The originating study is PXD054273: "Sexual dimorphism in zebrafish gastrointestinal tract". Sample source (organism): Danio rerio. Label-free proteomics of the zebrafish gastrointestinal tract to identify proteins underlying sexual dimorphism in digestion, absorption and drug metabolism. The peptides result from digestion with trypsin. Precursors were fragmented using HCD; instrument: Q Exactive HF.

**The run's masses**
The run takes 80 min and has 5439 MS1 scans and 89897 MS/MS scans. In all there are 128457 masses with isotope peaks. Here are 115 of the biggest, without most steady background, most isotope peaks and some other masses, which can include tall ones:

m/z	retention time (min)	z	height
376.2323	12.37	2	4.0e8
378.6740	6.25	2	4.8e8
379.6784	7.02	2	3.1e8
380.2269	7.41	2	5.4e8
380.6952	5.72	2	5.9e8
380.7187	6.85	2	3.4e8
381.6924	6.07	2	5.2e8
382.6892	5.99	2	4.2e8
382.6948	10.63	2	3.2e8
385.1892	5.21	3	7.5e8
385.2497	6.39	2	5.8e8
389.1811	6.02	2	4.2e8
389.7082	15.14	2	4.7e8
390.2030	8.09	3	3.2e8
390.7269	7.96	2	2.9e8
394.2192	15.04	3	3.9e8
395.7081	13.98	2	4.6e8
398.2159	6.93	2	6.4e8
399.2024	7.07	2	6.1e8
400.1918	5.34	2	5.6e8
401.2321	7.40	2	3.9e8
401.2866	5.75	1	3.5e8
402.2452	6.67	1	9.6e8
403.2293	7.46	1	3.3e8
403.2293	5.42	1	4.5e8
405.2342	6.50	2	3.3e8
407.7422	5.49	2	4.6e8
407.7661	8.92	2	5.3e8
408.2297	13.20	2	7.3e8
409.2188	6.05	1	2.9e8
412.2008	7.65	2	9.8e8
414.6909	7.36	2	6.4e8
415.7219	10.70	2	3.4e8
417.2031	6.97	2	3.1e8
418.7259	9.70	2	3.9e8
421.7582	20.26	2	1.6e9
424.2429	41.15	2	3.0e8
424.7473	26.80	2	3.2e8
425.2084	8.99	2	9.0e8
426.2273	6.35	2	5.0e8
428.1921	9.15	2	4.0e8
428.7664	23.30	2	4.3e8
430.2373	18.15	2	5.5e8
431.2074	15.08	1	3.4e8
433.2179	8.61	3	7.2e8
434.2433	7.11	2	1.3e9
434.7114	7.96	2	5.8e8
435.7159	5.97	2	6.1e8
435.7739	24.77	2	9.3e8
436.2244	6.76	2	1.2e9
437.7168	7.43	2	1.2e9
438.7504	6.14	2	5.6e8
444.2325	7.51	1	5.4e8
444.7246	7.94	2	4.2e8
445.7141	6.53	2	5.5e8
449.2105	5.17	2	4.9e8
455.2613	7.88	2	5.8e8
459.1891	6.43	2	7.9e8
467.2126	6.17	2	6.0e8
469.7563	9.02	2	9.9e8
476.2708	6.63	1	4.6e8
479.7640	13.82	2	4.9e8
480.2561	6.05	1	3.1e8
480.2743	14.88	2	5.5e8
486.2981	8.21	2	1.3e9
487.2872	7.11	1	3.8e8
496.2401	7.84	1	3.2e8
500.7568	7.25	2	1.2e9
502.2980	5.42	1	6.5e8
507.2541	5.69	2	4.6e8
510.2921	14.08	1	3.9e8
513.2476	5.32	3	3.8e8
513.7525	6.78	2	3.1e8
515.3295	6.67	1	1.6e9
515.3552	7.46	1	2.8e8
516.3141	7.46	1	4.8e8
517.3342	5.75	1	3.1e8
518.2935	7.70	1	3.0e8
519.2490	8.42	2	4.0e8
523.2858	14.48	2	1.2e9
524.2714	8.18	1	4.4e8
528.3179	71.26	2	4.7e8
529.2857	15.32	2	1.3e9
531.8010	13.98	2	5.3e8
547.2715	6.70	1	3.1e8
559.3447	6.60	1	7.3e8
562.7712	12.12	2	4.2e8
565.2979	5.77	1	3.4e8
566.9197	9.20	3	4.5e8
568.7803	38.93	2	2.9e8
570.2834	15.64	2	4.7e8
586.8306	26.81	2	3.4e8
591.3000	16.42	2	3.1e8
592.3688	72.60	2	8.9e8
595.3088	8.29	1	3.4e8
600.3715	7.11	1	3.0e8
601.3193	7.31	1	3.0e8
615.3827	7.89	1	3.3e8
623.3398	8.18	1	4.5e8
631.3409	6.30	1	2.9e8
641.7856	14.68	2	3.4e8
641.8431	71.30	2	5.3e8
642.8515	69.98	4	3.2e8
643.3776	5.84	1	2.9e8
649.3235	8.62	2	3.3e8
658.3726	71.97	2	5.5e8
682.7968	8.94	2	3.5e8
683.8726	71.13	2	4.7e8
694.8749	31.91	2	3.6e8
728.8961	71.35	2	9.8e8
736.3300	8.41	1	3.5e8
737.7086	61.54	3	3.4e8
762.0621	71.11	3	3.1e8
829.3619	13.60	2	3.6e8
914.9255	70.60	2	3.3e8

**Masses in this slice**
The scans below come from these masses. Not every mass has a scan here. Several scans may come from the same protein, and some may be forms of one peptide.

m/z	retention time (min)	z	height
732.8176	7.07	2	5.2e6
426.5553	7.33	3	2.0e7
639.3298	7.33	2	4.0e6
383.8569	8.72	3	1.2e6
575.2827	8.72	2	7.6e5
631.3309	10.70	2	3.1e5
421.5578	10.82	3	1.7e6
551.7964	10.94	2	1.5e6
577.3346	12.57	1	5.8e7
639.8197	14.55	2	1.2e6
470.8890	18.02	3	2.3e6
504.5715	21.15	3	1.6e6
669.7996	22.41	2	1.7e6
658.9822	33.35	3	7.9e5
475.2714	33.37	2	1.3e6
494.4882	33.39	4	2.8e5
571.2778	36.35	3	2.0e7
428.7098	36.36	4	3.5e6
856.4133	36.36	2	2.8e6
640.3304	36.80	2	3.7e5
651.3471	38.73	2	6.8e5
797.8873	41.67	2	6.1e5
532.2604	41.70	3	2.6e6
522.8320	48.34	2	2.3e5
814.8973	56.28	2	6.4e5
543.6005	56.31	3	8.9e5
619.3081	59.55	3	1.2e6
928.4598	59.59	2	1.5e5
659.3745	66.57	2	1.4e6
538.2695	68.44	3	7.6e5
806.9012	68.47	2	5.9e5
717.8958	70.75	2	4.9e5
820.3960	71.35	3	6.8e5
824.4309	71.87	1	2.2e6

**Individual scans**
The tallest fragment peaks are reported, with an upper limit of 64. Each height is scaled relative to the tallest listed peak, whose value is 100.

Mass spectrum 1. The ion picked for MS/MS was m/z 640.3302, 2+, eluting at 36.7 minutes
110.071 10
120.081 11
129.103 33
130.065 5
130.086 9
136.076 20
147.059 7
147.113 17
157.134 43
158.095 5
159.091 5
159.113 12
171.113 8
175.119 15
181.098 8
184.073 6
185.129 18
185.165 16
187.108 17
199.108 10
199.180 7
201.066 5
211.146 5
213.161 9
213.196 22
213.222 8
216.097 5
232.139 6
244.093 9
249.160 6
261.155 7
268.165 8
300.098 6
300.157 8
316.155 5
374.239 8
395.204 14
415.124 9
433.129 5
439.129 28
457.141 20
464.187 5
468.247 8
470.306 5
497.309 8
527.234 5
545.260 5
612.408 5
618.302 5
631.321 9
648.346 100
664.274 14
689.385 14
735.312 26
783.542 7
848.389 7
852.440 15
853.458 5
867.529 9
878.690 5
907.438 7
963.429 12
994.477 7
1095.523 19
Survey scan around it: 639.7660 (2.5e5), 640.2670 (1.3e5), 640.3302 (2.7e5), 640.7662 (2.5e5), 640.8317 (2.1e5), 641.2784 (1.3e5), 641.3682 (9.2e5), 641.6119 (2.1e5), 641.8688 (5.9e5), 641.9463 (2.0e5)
Call: AIDQYSEVLNK, probability 0.99
Source protein: Dedicator of cytokinesis 5 (dock5, A8E1V7)
Interpreted peaks: 129.10 y1-H2O | 130.09 y1-NH3 | 136.08 Y immonium | 147.11 y1 | 157.13 a2 | 185.13 b2 | 261.16 y2 | 300.16 b3 | 374.24 y3 | 631.32 parent-H2O++ | 689.39 y6 | 852.44 y7 | 1095.52 y9

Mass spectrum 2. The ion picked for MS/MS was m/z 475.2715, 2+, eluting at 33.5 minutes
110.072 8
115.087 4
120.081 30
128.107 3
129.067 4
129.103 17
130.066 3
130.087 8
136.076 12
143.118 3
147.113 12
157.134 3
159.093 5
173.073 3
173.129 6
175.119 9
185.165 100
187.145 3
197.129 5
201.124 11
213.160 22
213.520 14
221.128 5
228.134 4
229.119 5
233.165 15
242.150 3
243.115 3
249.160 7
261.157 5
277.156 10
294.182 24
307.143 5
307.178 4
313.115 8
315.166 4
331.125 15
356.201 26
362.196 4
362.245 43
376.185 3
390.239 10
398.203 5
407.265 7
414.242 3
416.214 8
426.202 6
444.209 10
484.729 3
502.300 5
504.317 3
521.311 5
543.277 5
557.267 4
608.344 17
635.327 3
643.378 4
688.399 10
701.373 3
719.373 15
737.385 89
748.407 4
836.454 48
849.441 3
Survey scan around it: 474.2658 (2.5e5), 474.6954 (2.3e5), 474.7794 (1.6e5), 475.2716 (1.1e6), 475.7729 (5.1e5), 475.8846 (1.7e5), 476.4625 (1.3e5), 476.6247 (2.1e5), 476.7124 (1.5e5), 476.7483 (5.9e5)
Call: IVESNLFK, probability 0.99
Source protein: Dedicator of cytokinesis 5 (dock5, A8E1V7)
Interpreted peaks: 120.08 F immonium | 129.10 y1-H2O | 130.09 y1-NH3 | 147.11 y1 | 185.17 a2 | 201.12 VE-CO internal | 213.16 b2 | 228.13 NL internal | 229.12 VE internal | 261.16 y4++ | 277.16 y2-NH3 | 294.18 y2 | 313.12 ESN-H2O internal | 315.17 SNL internal | 331.13 ESN internal | 390.24 y3-NH3 | 407.27 y3 | 444.21 ESNL internal | 521.31 y4 | 543.28 b5 | 608.34 y5 | 719.37 y6-H2O | 737.39 y6 | 836.45 y7

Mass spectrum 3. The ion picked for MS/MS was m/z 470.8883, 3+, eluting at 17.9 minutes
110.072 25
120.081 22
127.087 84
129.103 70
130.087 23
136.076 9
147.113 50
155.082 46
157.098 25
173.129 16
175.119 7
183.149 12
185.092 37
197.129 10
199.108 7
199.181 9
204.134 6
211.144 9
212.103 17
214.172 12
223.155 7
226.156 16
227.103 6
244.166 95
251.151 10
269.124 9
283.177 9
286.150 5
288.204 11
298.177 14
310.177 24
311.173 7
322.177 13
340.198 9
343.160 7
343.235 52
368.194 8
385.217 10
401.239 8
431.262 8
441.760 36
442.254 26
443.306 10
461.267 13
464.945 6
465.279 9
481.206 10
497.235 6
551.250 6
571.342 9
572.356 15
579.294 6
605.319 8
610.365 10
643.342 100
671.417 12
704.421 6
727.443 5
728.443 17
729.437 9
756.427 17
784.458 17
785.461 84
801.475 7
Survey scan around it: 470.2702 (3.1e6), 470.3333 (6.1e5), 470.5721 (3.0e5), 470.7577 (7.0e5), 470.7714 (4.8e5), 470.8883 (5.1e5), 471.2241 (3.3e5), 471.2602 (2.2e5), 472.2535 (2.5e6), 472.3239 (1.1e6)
Call: HLDDTEFKDYK, probability 0.45
Source protein: Apolipoprotein A-Ib (apoa1b, A0A0R4IKF0), if the peptide is right
Interpreted peaks: 110.07 H immonium | 120.08 F immonium | 129.10 y1-H2O | 130.09 y1-NH3 | 136.08 Y immonium | 147.11 y1 | 223.16 a2 | 251.15 b2 | 310.18 y2 | 481.21 b4 | 551.25 b9++

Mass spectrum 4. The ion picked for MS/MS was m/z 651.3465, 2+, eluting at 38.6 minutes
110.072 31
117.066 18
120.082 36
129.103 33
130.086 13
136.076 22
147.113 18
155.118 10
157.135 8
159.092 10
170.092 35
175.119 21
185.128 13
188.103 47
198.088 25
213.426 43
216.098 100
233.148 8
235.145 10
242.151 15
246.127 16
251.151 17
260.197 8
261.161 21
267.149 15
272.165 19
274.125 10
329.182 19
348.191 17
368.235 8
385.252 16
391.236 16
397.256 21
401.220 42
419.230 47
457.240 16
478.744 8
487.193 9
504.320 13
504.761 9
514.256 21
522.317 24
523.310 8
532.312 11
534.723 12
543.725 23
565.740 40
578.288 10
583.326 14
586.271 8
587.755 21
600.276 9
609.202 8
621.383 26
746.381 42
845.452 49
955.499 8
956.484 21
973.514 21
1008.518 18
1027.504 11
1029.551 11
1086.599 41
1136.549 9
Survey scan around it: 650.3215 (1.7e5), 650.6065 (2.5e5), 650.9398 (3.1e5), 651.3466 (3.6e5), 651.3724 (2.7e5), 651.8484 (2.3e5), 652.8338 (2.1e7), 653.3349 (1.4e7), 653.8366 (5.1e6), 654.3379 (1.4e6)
Call: [Carbamidomethyl]-SALQVYADHLK, probability 0.65
Source protein: Apolipoprotein A-Ib (apoa1b, A0A0R4IKF0), if the peptide is right
Interpreted peaks: 110.07 H immonium | 117.07 a1 | 129.10 y1-H2O | 130.09 y1-NH3 | 136.08 Y immonium | 147.11 y1 | 157.14 AL-CO internal | 185.13 AL internal | 188.10 a2 | 198.09 b2-H2O | 216.10 b2 | 242.15 LQ internal | 251.15 HL internal | 260.20 y2 | 329.18 b3 | 397.26 y3 | 457.24 b4 | 478.74 y8-NH3++ | 487.19 YADH internal | 578.29 b10++ | 583.33 y5 | 746.38 y6 | 845.45 y7 | 955.50 y8-H2O | 956.48 y8-NH3 | 973.51 y8 | 1086.60 y9

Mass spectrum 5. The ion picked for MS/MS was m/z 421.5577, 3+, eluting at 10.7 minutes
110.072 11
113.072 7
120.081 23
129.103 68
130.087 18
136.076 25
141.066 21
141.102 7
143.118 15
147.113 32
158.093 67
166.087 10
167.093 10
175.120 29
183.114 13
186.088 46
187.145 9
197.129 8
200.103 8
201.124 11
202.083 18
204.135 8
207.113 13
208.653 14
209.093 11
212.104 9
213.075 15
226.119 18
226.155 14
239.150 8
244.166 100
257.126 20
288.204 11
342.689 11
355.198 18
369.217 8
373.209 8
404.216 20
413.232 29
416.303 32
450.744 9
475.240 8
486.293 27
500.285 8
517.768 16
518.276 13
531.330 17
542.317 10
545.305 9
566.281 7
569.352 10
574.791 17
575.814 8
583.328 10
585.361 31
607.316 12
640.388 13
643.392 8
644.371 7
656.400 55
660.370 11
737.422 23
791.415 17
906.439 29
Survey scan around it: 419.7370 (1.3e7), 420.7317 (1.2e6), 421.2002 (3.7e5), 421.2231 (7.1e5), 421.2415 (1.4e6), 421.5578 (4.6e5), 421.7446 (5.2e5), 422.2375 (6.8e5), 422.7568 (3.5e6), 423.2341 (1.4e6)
Call: LNKDMEDLRK as its M+1 isotope, probability 0.99
Source protein: Apolipoprotein A-Ib (apoa1b, A0A0R4IKF0)
Interpreted peaks: 129.10 y1-H2O | 130.09 y1-NH3 | 147.11 y1 | 208.65 y3++ | 416.30 y3 | 517.77 y8++ | 531.33 y4 | 566.28 y9-NH3++ | 574.79 y9++ | 660.37 y5 | 791.42 y6 | 906.44 y7

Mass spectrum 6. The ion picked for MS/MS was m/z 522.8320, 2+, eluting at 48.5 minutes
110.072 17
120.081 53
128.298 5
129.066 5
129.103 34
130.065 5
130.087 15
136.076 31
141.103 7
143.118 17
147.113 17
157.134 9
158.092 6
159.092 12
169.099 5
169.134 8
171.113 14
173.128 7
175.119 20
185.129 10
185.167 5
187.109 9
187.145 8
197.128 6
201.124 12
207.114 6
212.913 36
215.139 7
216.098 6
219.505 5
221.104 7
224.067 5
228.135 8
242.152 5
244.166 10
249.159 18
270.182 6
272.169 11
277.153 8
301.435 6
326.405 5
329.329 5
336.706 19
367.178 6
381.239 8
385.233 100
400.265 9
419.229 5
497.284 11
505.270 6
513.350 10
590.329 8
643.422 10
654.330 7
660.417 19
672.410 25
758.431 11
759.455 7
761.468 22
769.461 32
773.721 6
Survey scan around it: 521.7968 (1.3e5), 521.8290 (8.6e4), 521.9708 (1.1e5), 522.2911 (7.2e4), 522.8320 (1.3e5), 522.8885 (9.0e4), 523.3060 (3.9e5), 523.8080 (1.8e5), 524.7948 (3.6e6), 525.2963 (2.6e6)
Call: LGLTFLKPR, probability 0.99
Source protein: Tubulin-specific chaperone D (tbcd, A0AC58J3K0)
Interpreted peaks: 120.08 F immonium | 143.12 a2 | 158.09 y1-NH3 | 171.11 b2 | 175.12 y1 | 272.17 y2 | 381.24 y6++ | 400.27 y3 | 419.23 GLTF internal | 513.35 y4 | 660.42 y5 | 761.47 y6

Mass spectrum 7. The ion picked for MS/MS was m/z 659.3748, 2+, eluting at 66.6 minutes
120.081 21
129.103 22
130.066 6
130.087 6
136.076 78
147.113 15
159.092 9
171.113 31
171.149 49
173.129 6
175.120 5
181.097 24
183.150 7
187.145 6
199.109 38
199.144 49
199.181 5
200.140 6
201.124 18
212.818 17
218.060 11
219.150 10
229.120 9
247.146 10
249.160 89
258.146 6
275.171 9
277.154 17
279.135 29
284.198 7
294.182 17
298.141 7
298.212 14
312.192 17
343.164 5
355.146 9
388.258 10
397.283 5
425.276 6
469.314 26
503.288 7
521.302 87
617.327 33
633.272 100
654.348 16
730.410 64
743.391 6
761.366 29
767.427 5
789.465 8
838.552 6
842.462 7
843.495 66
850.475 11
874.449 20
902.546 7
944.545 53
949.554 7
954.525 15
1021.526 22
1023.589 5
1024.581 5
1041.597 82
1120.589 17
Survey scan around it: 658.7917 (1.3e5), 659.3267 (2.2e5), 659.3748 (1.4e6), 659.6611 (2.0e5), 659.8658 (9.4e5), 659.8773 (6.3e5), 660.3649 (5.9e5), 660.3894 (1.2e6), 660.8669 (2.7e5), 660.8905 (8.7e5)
Call: YLPTIINDLQK, probability 0.99
Source protein: Dedicator of cytokinesis 5 (dock5, A8E1V7)
Interpreted peaks: 129.10 y1-H2O | 130.09 y1-NH3 | 136.08 Y immonium | 147.11 y1 | 171.11 PT-CO internal | 181.10 PT-H2O internal | 199.11 PT internal | 201.12 DL-CO internal | 229.12 DL internal | 249.16 a2 | 258.15 y2-NH3 | 275.17 y2 | 277.15 b2 | 294.18 LPT-H2O internal | 312.19 LPT internal | 343.16 IND internal | 388.26 y3 | 425.28 LPTI internal | 503.29 y4 | 521.30 y9++ | 617.33 y5 | 654.35 PTIIND internal | 730.41 y6 | 843.50 y7 | 944.55 y8 | 1023.59 y9-H2O | 1024.58 y9-NH3 | 1041.60 y9

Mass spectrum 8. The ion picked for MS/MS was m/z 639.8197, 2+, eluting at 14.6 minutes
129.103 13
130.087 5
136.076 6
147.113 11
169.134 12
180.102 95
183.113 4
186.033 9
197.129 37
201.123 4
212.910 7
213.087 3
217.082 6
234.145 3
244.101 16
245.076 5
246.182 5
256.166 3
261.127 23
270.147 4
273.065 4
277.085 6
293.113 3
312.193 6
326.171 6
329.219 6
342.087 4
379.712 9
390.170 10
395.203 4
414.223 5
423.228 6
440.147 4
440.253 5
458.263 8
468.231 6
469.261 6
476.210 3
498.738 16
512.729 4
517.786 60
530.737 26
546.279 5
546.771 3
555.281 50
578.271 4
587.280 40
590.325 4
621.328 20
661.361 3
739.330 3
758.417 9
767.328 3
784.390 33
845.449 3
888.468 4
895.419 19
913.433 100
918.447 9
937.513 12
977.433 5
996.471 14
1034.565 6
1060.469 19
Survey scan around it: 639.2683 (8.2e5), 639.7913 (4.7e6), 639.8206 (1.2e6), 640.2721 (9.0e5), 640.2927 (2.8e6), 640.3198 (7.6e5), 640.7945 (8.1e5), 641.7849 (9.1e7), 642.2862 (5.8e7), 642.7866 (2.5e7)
Call: DEPPSQLEHVK, probability 0.55
Source protein: Apolipoprotein A-Ib (apoa1b, A0A0R4IKF0), if the peptide is right
Interpreted peaks: 129.10 y1-H2O | 130.09 y1-NH3 | 147.11 y1 | 217.08 a2 | 245.08 b2 | 246.18 y2 | 469.26 y8++ | 517.79 y9++ | 937.51 y8 | 1034.57 y9

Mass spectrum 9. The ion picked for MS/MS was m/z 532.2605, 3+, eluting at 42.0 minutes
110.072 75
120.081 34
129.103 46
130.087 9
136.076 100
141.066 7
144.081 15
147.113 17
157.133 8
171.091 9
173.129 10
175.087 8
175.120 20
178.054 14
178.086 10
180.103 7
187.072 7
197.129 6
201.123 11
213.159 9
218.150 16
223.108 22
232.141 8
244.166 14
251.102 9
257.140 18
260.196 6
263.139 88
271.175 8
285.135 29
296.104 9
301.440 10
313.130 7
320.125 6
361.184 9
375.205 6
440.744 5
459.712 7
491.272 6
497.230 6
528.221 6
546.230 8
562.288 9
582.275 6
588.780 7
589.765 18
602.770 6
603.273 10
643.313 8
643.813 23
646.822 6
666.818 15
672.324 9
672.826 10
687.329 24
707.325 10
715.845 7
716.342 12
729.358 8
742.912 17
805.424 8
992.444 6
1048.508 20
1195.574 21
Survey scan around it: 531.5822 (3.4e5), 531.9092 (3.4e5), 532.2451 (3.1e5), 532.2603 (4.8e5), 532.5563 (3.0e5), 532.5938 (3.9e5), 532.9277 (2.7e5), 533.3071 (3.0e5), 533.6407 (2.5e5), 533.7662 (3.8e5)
Call: HFNEYRDELKPF, probability 0.99
Source protein: Apolipoprotein A-Ib (apoa1b, A0A0R4IKF0)
Interpreted peaks: 110.07 H immonium | 120.08 F immonium | 136.08 Y immonium | 257.14 a2 | 263.14 y2 | 285.14 b2 | 528.22 b4 | 546.23 b8++ | 602.77 b9++ | 646.82 y10-H2O++ | 666.82 b10++ | 729.36 y11++

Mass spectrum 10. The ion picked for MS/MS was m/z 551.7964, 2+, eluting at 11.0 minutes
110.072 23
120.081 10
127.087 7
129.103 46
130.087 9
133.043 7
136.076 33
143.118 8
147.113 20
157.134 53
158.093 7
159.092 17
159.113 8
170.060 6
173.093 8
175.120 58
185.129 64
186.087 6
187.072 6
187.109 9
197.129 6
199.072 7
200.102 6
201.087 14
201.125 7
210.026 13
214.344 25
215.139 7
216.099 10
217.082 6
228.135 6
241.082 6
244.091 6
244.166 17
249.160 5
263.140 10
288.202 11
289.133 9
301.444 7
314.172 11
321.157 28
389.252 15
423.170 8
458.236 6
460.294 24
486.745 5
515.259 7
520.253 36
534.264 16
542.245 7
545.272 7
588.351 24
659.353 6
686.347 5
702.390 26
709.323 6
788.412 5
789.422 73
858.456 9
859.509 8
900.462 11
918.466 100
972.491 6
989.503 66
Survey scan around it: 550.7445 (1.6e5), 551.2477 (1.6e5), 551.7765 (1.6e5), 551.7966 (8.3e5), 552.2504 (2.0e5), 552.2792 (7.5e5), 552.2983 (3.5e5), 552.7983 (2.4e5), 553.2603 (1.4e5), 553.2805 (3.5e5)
Call: IAESNQATLR, probability 0.99
Source protein: Tubulin-specific chaperone D (tbcd, A0AC58J3K0)
Interpreted peaks: 157.13 a2 | 158.09 y1-NH3 | 173.09 AT internal | 175.12 y1 | 185.13 b2 | 197.13 TL-H2O internal | 199.07 ES-H2O internal | 200.10 QA internal | 201.09 AE internal | 215.14 TL internal | 217.08 ES internal | 288.20 y2 | 314.17 b3 | 389.25 y3 | 486.75 y9-NH3++ | 588.35 y5 | 702.39 y6 | 789.42 y7 | 900.46 y8-H2O | 918.47 y8 | 989.50 y9

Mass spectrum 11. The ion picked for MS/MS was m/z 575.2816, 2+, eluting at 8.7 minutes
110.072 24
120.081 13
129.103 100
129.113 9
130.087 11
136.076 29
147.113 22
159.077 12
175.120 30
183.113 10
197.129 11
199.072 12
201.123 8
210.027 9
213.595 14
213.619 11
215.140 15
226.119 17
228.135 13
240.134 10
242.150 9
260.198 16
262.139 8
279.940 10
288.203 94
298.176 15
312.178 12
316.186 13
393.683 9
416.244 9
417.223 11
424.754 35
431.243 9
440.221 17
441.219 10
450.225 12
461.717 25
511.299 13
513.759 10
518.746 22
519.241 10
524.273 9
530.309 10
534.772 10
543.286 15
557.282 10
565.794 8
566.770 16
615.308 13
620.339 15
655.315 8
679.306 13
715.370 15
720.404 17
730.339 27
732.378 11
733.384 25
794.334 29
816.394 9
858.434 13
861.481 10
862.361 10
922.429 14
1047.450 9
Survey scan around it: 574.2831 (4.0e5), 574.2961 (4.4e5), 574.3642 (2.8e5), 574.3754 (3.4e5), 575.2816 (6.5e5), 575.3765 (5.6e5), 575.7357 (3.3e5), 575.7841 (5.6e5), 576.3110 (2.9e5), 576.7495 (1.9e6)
Call: LNKDM[Oxidation]EDLR, probability 0.99
Source protein: Apolipoprotein A-Ib (apoa1b, A0A0R4IKF0)
Interpreted peaks: 129.11 R immonium | 175.12 y1 | 228.14 b2 | 288.20 y2 | 461.72 y7++ | 518.75 y8++ | 543.29 parent-CH4SO++ | 566.77 parent-NH3++ | 615.31 y5-CH4SO | 679.31 y5 | 730.34 y6-CH4SO | 794.33 y6 | 858.43 y7-CH4SO | 862.36 b7 | 922.43 y7

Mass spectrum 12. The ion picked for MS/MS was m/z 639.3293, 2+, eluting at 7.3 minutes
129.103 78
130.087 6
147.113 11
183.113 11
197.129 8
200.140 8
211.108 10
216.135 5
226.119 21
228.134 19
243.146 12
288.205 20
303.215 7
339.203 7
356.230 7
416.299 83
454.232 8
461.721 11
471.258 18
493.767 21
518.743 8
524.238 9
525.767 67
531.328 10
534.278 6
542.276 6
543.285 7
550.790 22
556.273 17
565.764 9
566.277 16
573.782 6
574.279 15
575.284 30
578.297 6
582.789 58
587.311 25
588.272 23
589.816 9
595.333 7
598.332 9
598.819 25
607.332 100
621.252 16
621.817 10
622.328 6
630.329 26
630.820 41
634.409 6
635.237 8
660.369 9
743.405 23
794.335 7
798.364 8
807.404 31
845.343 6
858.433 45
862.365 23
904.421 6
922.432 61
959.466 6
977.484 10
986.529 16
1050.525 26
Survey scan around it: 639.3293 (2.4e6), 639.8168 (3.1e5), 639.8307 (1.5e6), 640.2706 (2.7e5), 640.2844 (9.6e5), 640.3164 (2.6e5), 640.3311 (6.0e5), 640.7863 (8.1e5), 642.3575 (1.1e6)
Compared with scan 11, this peptide measures about 128.10 Da heavier. Shared peaks include scan 11's b2 and b7. Moved by the same mass: scan 11's y1 to 303.22 (y2 here), y2 to 416.30 (y3 here), y5 to 807.40 (y6 here), y6 to 922.43 (y7 here), y7 to 1050.53 (y8 here).
Call: LNKDM[Oxidation]EDLRK, probability 0.99
Source protein: Apolipoprotein A-Ib (apoa1b, A0A0R4IKF0)
Interpreted peaks: 129.10 y1-H2O | 130.09 y1-NH3 | 147.11 y1 | 200.14 a2 | 211.11 b2-NH3 | 228.13 b2 | 243.15 NK internal | 303.22 y2 | 339.20 b3-NH3 | 356.23 b3 | 416.30 y3 | 454.23 b4-NH3 | 461.72 y7++ | 471.26 b4 | 493.77 y8-CH4SO++ | 525.77 y8++ | 531.33 y4 | 550.79 y9-CH4SO++ | 566.28 b9++ | 573.78 y9-H2O++ | 574.28 y9-NH3++ | 582.79 y9++ | 607.33 parent-CH4SO++ | 630.33 parent-H2O++ | 630.82 parent-NH3++ | 660.37 y5 | 743.41 y6-CH4SO | 798.36 b7-CH4SO | 807.40 y6 | 845.34 b7-NH3 | 858.43 y7-CH4SO | 862.37 b7 | 904.42 y7-H2O | 922.43 y7 | 986.53 y8-CH4SO | 1050.53 y8

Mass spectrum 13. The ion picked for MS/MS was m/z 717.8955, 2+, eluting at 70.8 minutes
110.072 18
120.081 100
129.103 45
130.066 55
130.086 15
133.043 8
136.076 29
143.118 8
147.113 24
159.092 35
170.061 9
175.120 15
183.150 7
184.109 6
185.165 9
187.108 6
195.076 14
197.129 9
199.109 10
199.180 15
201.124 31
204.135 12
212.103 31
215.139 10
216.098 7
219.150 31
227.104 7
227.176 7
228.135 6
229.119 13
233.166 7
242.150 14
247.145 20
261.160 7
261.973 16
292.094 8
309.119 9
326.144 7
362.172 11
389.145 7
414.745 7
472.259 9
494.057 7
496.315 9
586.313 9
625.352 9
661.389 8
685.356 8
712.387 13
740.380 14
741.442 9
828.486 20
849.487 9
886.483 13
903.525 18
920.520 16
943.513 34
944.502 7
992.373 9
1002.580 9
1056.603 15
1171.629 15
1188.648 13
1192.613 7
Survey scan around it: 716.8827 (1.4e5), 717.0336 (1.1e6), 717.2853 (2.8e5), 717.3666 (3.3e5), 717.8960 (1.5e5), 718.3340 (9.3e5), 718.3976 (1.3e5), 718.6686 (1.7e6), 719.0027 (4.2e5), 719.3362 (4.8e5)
Call: VFDAVELSVQLSK, probability 0.90
Source protein: Dedicator of cytokinesis 5 (dock5, A8E1V7)
Interpreted peaks: 120.08 F immonium | 129.10 y1-H2O | 130.09 y1-NH3 | 147.11 y1 | 219.15 a2 | 247.15 b2 | 362.17 b3 | 586.31 y11-NH3++ | 661.39 y6 | 886.48 y8-NH3 | 903.53 y8 | 1002.58 y9 | 1056.60 y10-NH3 | 1171.63 y11-NH3 | 1188.65 y11

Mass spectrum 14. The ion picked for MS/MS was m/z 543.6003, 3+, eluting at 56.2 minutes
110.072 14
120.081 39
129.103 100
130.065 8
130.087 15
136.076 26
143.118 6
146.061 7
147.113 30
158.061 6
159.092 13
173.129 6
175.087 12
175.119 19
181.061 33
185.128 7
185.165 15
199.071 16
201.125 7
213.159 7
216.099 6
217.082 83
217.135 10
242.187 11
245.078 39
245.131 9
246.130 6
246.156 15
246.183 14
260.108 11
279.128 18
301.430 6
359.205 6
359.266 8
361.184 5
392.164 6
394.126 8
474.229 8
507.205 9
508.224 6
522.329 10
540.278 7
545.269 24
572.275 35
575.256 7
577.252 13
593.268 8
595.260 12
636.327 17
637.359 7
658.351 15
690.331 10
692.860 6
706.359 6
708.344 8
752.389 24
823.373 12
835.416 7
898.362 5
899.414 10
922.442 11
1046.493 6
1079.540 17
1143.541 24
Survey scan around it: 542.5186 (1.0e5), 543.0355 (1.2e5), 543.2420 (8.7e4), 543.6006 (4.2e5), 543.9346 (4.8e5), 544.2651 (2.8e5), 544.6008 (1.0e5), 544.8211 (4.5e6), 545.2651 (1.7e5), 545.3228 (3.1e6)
Call: DELKPFM[Oxidation]DDYLVK, probability 0.99
Source protein: Apolipoprotein A-Ib (apoa1b, A0A0R4IKF0)
Interpreted peaks: 120.08 F immonium | 129.10 y1-H2O | 130.09 y1-NH3 | 136.08 Y immonium | 147.11 y1 | 185.17 LV-CO internal | 213.16 LV internal | 217.08 a2 | 217.14 PF-CO internal | 242.19 LK internal | 245.08 b2 | 245.13 PF internal | 246.18 y2 | 359.27 y3 | 392.16 PFM[Oxidation] internal | 394.13 DDY internal | 522.33 y4 | 540.28 y9-CH4SO++ | 572.28 y9++ | 636.33 y10++ | 637.36 y5 | 692.86 y11++ | 752.39 y6 | 835.42 y7-CH4SO | 899.41 y7 | 1046.49 y8 | 1079.54 y9-CH4SO | 1143.54 y9

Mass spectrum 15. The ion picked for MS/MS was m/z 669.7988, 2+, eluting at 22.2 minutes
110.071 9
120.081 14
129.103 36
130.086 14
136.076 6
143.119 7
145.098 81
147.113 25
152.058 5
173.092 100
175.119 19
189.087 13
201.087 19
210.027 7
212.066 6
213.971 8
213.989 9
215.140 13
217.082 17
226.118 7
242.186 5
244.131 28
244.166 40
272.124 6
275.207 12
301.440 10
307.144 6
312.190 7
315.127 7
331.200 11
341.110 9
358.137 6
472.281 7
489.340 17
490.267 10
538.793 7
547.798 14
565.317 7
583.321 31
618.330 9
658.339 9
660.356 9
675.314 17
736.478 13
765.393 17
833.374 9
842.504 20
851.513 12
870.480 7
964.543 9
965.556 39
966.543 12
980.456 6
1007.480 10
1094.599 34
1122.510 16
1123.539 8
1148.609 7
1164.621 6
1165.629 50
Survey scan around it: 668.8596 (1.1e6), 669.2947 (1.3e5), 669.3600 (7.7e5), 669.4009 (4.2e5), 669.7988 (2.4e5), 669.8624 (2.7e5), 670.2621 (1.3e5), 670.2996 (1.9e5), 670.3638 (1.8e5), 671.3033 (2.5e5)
Call: SEDGGQFQDSIR, probability 0.90
Source protein: Dedicator of cytokinesis 5 (dock5, A8E1V7)
Interpreted peaks: 120.08 F immonium | 175.12 y1 | 189.09 a2 | 217.08 b2 | 490.27 y4 | 618.33 y5 | 765.39 y6 | 1007.48 y9 | 1122.51 y10

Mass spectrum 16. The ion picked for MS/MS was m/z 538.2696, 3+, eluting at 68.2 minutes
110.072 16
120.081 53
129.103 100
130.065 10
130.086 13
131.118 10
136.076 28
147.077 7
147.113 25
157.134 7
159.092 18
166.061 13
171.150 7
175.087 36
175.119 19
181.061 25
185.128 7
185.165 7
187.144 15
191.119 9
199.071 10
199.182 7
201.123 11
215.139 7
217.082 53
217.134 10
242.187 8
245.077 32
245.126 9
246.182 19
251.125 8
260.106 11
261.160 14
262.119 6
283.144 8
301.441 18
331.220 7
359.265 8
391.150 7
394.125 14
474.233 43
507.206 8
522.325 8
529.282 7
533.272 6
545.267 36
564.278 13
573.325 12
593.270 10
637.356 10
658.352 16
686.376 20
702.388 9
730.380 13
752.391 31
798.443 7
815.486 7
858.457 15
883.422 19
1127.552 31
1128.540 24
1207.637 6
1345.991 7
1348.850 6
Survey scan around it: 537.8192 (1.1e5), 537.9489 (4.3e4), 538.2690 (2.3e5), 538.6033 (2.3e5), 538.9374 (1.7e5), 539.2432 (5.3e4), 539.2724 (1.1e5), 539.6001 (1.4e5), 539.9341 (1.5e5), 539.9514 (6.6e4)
Relative to scan 14, this peptide measures about 15.99 Da lighter. Recurring here: that scan's b2, y1, y2, y3, y4, y5 and y6. Moved by the same mass, divided by the ion's charge: scan 14's y7 to 883.42, y9 to 1127.55, y9++ to 564.28.
Call: DELKPFMDDYLVK, probability 0.99
Source protein: Apolipoprotein A-Ib (apoa1b, A0A0R4IKF0)
Interpreted peaks: 120.08 F immonium | 129.10 y1-H2O | 130.09 y1-NH3 | 136.08 Y immonium | 147.11 y1 | 217.08 a2 | 245.08 b2 | 246.18 y2 | 359.27 y3 | 394.13 DDY internal | 507.21 DDYL internal | 522.33 y4 | 564.28 y9++ | 637.36 y5 | 702.39 a6 | 730.38 b6 | 752.39 y6 | 883.42 y7 | 1127.55 y9

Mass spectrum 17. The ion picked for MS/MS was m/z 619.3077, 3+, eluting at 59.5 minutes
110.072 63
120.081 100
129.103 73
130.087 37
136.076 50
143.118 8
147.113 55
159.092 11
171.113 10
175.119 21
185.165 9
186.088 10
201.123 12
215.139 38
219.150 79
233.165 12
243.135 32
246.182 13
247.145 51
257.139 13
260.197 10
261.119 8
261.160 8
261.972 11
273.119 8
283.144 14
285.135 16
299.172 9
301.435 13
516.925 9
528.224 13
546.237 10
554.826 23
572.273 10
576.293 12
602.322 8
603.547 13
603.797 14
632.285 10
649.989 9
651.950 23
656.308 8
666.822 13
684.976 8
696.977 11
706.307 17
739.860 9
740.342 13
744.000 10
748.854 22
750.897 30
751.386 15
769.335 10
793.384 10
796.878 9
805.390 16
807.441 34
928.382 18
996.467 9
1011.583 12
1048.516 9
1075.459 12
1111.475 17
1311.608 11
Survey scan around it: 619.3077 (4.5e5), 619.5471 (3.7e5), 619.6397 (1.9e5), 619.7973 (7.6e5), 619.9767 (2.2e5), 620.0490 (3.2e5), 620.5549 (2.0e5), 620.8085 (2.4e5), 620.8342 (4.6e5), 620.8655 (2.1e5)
Call: VFLGQSIDNLHSHFQN, probability 0.99
Source protein: Apolipoprotein A-Ib (apoa1b, A0A0R4IKF0)
Interpreted peaks: 110.07 H immonium | 120.08 F immonium | 219.15 a2 | 247.15 b2 | 261.12 y2 | 273.12 GQS internal | 299.17 LGQ internal | 528.22 y4-NH3 | 632.29 y5 | 656.31 y11++ | 740.34 y13-NH3++ | 748.85 y13++ | 769.34 y6 | 796.88 y14-NH3++ | 805.39 y14++ | 996.47 y8 | 1111.48 y9 | 1311.61 y11

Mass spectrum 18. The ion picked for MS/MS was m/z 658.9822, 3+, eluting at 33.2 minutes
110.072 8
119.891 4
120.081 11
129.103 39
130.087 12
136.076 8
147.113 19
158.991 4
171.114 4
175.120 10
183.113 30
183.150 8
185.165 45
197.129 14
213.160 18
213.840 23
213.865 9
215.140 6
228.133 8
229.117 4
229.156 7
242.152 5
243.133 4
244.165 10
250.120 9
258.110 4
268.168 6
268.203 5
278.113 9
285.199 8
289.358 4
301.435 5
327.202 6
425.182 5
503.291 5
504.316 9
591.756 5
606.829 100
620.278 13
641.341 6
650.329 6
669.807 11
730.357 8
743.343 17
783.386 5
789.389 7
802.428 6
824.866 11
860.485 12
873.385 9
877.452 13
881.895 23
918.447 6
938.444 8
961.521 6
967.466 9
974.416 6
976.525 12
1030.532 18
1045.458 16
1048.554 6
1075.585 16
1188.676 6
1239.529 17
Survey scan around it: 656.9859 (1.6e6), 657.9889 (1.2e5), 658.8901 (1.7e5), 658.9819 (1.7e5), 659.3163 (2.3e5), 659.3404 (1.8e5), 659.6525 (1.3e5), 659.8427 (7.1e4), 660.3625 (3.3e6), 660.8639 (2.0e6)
Call: VLNYFVGHAEDSTHTER, probability 0.99
Source protein: Dedicator of cytokinesis 5 (dock5, A8E1V7)
Interpreted peaks: 110.07 H immonium | 120.08 F immonium | 136.08 Y immonium | 175.12 y1 | 185.17 a2 | 213.16 b2 | 327.20 b3 | 425.18 NYF internal | 591.76 y10++ | 620.28 y11++ | 669.81 y12++ | 730.36 y6 | 743.34 y13++ | 824.87 y14++ | 873.39 y15-NH3++ | 881.90 y15++ | 938.44 y16++ | 974.42 y8 | 1045.46 y9 | 1239.53 y11

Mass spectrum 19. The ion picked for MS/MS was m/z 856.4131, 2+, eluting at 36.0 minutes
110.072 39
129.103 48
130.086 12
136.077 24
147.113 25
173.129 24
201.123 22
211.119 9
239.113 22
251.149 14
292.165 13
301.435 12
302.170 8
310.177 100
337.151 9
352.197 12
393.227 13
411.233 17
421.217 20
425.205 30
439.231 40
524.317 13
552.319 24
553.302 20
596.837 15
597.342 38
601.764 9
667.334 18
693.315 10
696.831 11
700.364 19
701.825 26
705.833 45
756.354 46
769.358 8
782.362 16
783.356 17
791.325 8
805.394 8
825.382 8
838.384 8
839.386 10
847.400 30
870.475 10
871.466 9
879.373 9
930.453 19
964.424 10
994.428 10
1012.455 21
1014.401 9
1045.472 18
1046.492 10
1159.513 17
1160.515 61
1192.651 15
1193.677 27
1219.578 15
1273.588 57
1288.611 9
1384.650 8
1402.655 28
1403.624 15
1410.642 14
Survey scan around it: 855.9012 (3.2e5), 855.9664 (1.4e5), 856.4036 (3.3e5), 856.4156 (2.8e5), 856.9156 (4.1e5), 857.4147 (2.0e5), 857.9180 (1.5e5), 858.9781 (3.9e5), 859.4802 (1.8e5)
Call: SLTHLDDTEFKDYK, probability 0.99
Source protein: Apolipoprotein A-Ib (apoa1b, A0A0R4IKF0)
Interpreted peaks: 110.07 H immonium | 129.10 y1-H2O | 130.09 y1-NH3 | 136.08 Y immonium | 147.11 y1 | 173.13 a2 | 201.12 b2 | 211.12 TH-CO internal | 239.11 TH internal | 251.15 HL internal | 292.17 y2-H2O | 302.17 b3 | 310.18 y2 | 352.20 LTH internal | 411.23 a4 | 421.22 b4-H2O | 425.21 y3 | 439.23 b4 | 524.32 a5 | 552.32 b5 | 553.30 y4 | 667.33 b6 | 693.32 b12-NH3++ | 696.83 y11-H2O++ | 700.36 y5 | 701.83 b12++ | 705.83 y11++ | 756.35 y12++ | 782.36 b7 | 783.36 b13++ | 847.40 parent-H2O++ | 930.45 y7 | 994.43 b9-H2O | 1012.46 b9 | 1045.47 y8 | 1159.51 b10 | 1160.52 y9 | 1273.59 y10 | 1384.65 b12-H2O | 1402.66 b12 | 1410.64 y11

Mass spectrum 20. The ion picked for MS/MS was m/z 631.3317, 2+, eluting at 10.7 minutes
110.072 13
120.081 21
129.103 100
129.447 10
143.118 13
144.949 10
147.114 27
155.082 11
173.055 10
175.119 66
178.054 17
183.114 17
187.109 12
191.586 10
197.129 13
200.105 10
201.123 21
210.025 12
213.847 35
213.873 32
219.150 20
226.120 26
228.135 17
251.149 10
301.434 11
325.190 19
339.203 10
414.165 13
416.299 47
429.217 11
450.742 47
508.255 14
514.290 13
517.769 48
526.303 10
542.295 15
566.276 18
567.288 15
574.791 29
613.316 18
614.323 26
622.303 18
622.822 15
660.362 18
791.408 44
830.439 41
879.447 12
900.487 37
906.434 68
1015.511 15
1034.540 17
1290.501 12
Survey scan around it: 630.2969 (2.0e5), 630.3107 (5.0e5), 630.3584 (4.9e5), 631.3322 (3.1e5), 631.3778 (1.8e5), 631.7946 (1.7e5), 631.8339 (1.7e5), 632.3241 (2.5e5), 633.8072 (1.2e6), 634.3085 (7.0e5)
Compared with scan 12, the neutral mass is about 16.00 Da lighter. Shared peaks include that scan's b2, y1, y3 and y5. Moved by the same mass, divided by the ion's charge: that scan's y6 to 791.41, y7 to 906.43, y8 to 1034.54, y8++ to 517.77, y9++ to 574.79.
Call: LNKDMEDLRK, probability 0.99
Source protein: Apolipoprotein A-Ib (apoa1b, A0A0R4IKF0)
Interpreted peaks: 129.10 y1-H2O | 147.11 y1 | 228.14 b2 | 339.20 b3-NH3 | 416.30 y3 | 514.29 y4-NH3 | 517.77 y8++ | 566.28 y9-NH3++ | 574.79 y9++ | 622.82 parent-NH3++ | 660.36 y5 | 791.41 y6 | 906.43 y7 | 1034.54 y8

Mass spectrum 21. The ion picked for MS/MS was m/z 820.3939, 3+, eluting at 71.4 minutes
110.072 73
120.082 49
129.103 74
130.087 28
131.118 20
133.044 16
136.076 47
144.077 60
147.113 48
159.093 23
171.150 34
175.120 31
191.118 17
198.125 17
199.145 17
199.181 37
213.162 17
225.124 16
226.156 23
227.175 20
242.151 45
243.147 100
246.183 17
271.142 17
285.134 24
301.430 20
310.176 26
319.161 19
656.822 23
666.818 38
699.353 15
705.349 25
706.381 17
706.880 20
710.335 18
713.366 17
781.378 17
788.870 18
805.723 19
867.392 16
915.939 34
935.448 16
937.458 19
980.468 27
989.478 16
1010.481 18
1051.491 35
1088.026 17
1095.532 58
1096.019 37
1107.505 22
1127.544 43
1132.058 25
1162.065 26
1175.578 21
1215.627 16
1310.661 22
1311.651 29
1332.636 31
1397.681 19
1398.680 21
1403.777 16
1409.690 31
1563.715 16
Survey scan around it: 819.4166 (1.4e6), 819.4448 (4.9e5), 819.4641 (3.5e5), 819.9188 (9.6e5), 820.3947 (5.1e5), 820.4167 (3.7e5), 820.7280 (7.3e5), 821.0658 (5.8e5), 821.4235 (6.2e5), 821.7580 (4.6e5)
Relative to scan 16, this peptide measures about 846.37 Da heavier. The peaks in common include that scan's y1, y2 and y9.
Call: HFNEYRDELKPFMDDYLVK, probability 0.90
Source protein: Apolipoprotein A-Ib (apoa1b, A0A0R4IKF0)
Interpreted peaks: 110.07 H immonium | 120.08 F immonium | 129.10 y1-H2O | 130.09 y1-NH3 | 136.08 Y immonium | 147.11 y1 | 246.18 y2 | 285.13 b2 | 310.18 y5-H2O++ | 666.82 b10++ | 1088.03 y17++ | 1107.51 b17++ | 1127.54 y9 | 1332.64 b10

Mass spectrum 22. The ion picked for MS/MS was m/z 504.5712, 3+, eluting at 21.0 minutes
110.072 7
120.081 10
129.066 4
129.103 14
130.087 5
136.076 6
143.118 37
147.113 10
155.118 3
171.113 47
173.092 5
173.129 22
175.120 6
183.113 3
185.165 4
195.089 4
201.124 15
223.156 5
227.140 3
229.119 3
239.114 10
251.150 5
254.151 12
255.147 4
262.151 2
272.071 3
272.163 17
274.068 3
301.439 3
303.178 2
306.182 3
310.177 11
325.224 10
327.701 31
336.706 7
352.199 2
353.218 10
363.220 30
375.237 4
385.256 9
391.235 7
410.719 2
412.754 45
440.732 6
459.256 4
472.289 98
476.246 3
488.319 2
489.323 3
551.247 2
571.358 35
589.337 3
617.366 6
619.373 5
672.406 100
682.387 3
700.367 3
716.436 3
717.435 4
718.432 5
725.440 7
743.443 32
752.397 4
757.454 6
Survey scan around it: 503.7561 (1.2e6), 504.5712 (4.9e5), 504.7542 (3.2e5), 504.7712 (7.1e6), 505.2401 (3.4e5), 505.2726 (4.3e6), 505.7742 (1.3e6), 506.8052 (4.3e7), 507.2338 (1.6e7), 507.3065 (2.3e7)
Call: THLDDTEFKDYK, probability 0.40
Source protein: Apolipoprotein A-Ib (apoa1b, A0A0R4IKF0), if the peptide is right
Interpreted peaks: 110.07 H immonium | 120.08 F immonium | 129.10 y1-H2O | 130.09 y1-NH3 | 136.08 Y immonium | 147.11 y1 | 239.11 b2 | 310.18 y2 | 352.20 b3 | 700.37 y5

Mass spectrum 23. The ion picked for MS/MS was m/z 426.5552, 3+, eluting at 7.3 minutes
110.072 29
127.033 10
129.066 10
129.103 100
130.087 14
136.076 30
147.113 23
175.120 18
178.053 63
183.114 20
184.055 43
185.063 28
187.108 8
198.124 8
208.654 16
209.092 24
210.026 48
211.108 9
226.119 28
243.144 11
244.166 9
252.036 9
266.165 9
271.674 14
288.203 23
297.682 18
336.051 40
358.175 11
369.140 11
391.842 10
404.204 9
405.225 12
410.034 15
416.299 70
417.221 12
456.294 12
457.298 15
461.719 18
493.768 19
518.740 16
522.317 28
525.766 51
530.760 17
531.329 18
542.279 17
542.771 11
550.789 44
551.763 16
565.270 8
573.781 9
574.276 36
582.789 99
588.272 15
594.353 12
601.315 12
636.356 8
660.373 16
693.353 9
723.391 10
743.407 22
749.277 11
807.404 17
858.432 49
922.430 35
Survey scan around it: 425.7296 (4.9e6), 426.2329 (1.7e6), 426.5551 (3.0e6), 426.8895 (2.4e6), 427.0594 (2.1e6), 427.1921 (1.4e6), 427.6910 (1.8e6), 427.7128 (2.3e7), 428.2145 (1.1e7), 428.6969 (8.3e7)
The same neutral mass as scan 12, in a different charge state and at about the same time. Recurring here: that scan's y3, y4, y5, y6, y7, y7++, y8++ and y9++.
Call: LNKDM[Oxidation]EDLRK, probability 0.99
Source protein: Apolipoprotein A-Ib (apoa1b, A0A0R4IKF0)
Interpreted peaks: 129.10 y1-H2O | 130.09 y1-NH3 | 147.11 y1 | 208.65 y3++ | 211.11 b2-NH3 | 266.17 y4++ | 358.18 NKD internal | 404.20 y6++ | 405.23 parent-CH4SO+++ | 416.30 y3 | 461.72 y7++ | 493.77 y8-CH4SO++ | 525.77 y8++ | 531.33 y4 | 550.79 y9-CH4SO++ | 573.78 y9-H2O++ | 574.28 y9-NH3++ | 582.79 y9++ | 660.37 y5 | 743.41 y6-CH4SO | 807.40 y6 | 858.43 y7-CH4SO | 922.43 y7

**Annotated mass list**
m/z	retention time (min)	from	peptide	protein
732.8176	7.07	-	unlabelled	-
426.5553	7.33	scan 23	LNKDM[Oxidation]EDLRK	apoa1b
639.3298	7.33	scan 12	LNKDM[Oxidation]EDLRK	apoa1b
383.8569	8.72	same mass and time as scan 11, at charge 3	LNKDM[Oxidation]EDLR	apoa1b
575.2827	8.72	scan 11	LNKDM[Oxidation]EDLR	apoa1b
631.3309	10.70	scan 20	LNKDMEDLRK	apoa1b
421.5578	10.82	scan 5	LNKDMEDLRK as its M+1 isotope	apoa1b
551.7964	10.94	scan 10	IAESNQATLR	tbcd
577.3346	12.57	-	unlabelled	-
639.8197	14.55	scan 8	DEPPSQLEHVK (uncertain)	apoa1b, if the peptide is right
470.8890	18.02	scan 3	HLDDTEFKDYK (only a guess)	apoa1b, if the peptide is right
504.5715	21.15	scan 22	THLDDTEFKDYK (only a guess)	apoa1b, if the peptide is right
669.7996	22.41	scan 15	SEDGGQFQDSIR	dock5
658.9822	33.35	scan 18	VLNYFVGHAEDSTHTER	dock5
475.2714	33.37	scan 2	IVESNLFK	dock5
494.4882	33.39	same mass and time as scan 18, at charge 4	VLNYFVGHAEDSTHTER	dock5
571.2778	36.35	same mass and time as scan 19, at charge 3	SLTHLDDTEFKDYK	apoa1b
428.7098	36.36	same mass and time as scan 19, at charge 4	SLTHLDDTEFKDYK	apoa1b
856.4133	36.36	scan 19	SLTHLDDTEFKDYK	apoa1b
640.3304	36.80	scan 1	AIDQYSEVLNK	dock5
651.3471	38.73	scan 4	[Carbamidomethyl]-SALQVYADHLK (uncertain)	apoa1b, if the peptide is right
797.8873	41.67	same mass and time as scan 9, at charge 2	HFNEYRDELKPF	apoa1b
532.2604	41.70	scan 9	HFNEYRDELKPF	apoa1b
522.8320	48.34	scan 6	LGLTFLKPR	tbcd
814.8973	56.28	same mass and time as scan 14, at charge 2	DELKPFM[Oxidation]DDYLVK	apoa1b
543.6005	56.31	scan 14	DELKPFM[Oxidation]DDYLVK	apoa1b
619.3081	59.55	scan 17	VFLGQSIDNLHSHFQN	apoa1b
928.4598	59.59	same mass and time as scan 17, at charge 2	VFLGQSIDNLHSHFQN	apoa1b
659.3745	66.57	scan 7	YLPTIINDLQK	dock5
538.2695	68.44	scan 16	DELKPFMDDYLVK	apoa1b
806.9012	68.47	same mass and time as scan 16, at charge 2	DELKPFMDDYLVK	apoa1b
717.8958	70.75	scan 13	VFDAVELSVQLSK	dock5
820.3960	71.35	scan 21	HFNEYRDELKPFMDDYLVK	apoa1b
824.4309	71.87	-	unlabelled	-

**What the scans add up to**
- Scans 1, 2, 7, 13, 15 and 18: 6 peptides of Dedicator of cytokinesis 5 (dock5, A8E1V7). These scans cover residues 735-751, 780-791, 818-841, 862-869 and 1018-1028 of its 1867 residues.
- Scans 5, 9, 11, 12, 14, 16, 17, 19, 20, 21 and 23: 7 peptides of Apolipoprotein A-Ib (apoa1b, A0A0R4IKF0). These scans cover residues 50-79, 102-111 and 127-145 of its 257 residues. Scans 3, 4, 8 and 22 may belong here too.
- Scans 6 and 10: 2 peptides of Tubulin-specific chaperone D (tbcd, A0AC58J3K0). These scans cover residues 280-289 and 299-307 of its 1191 residues.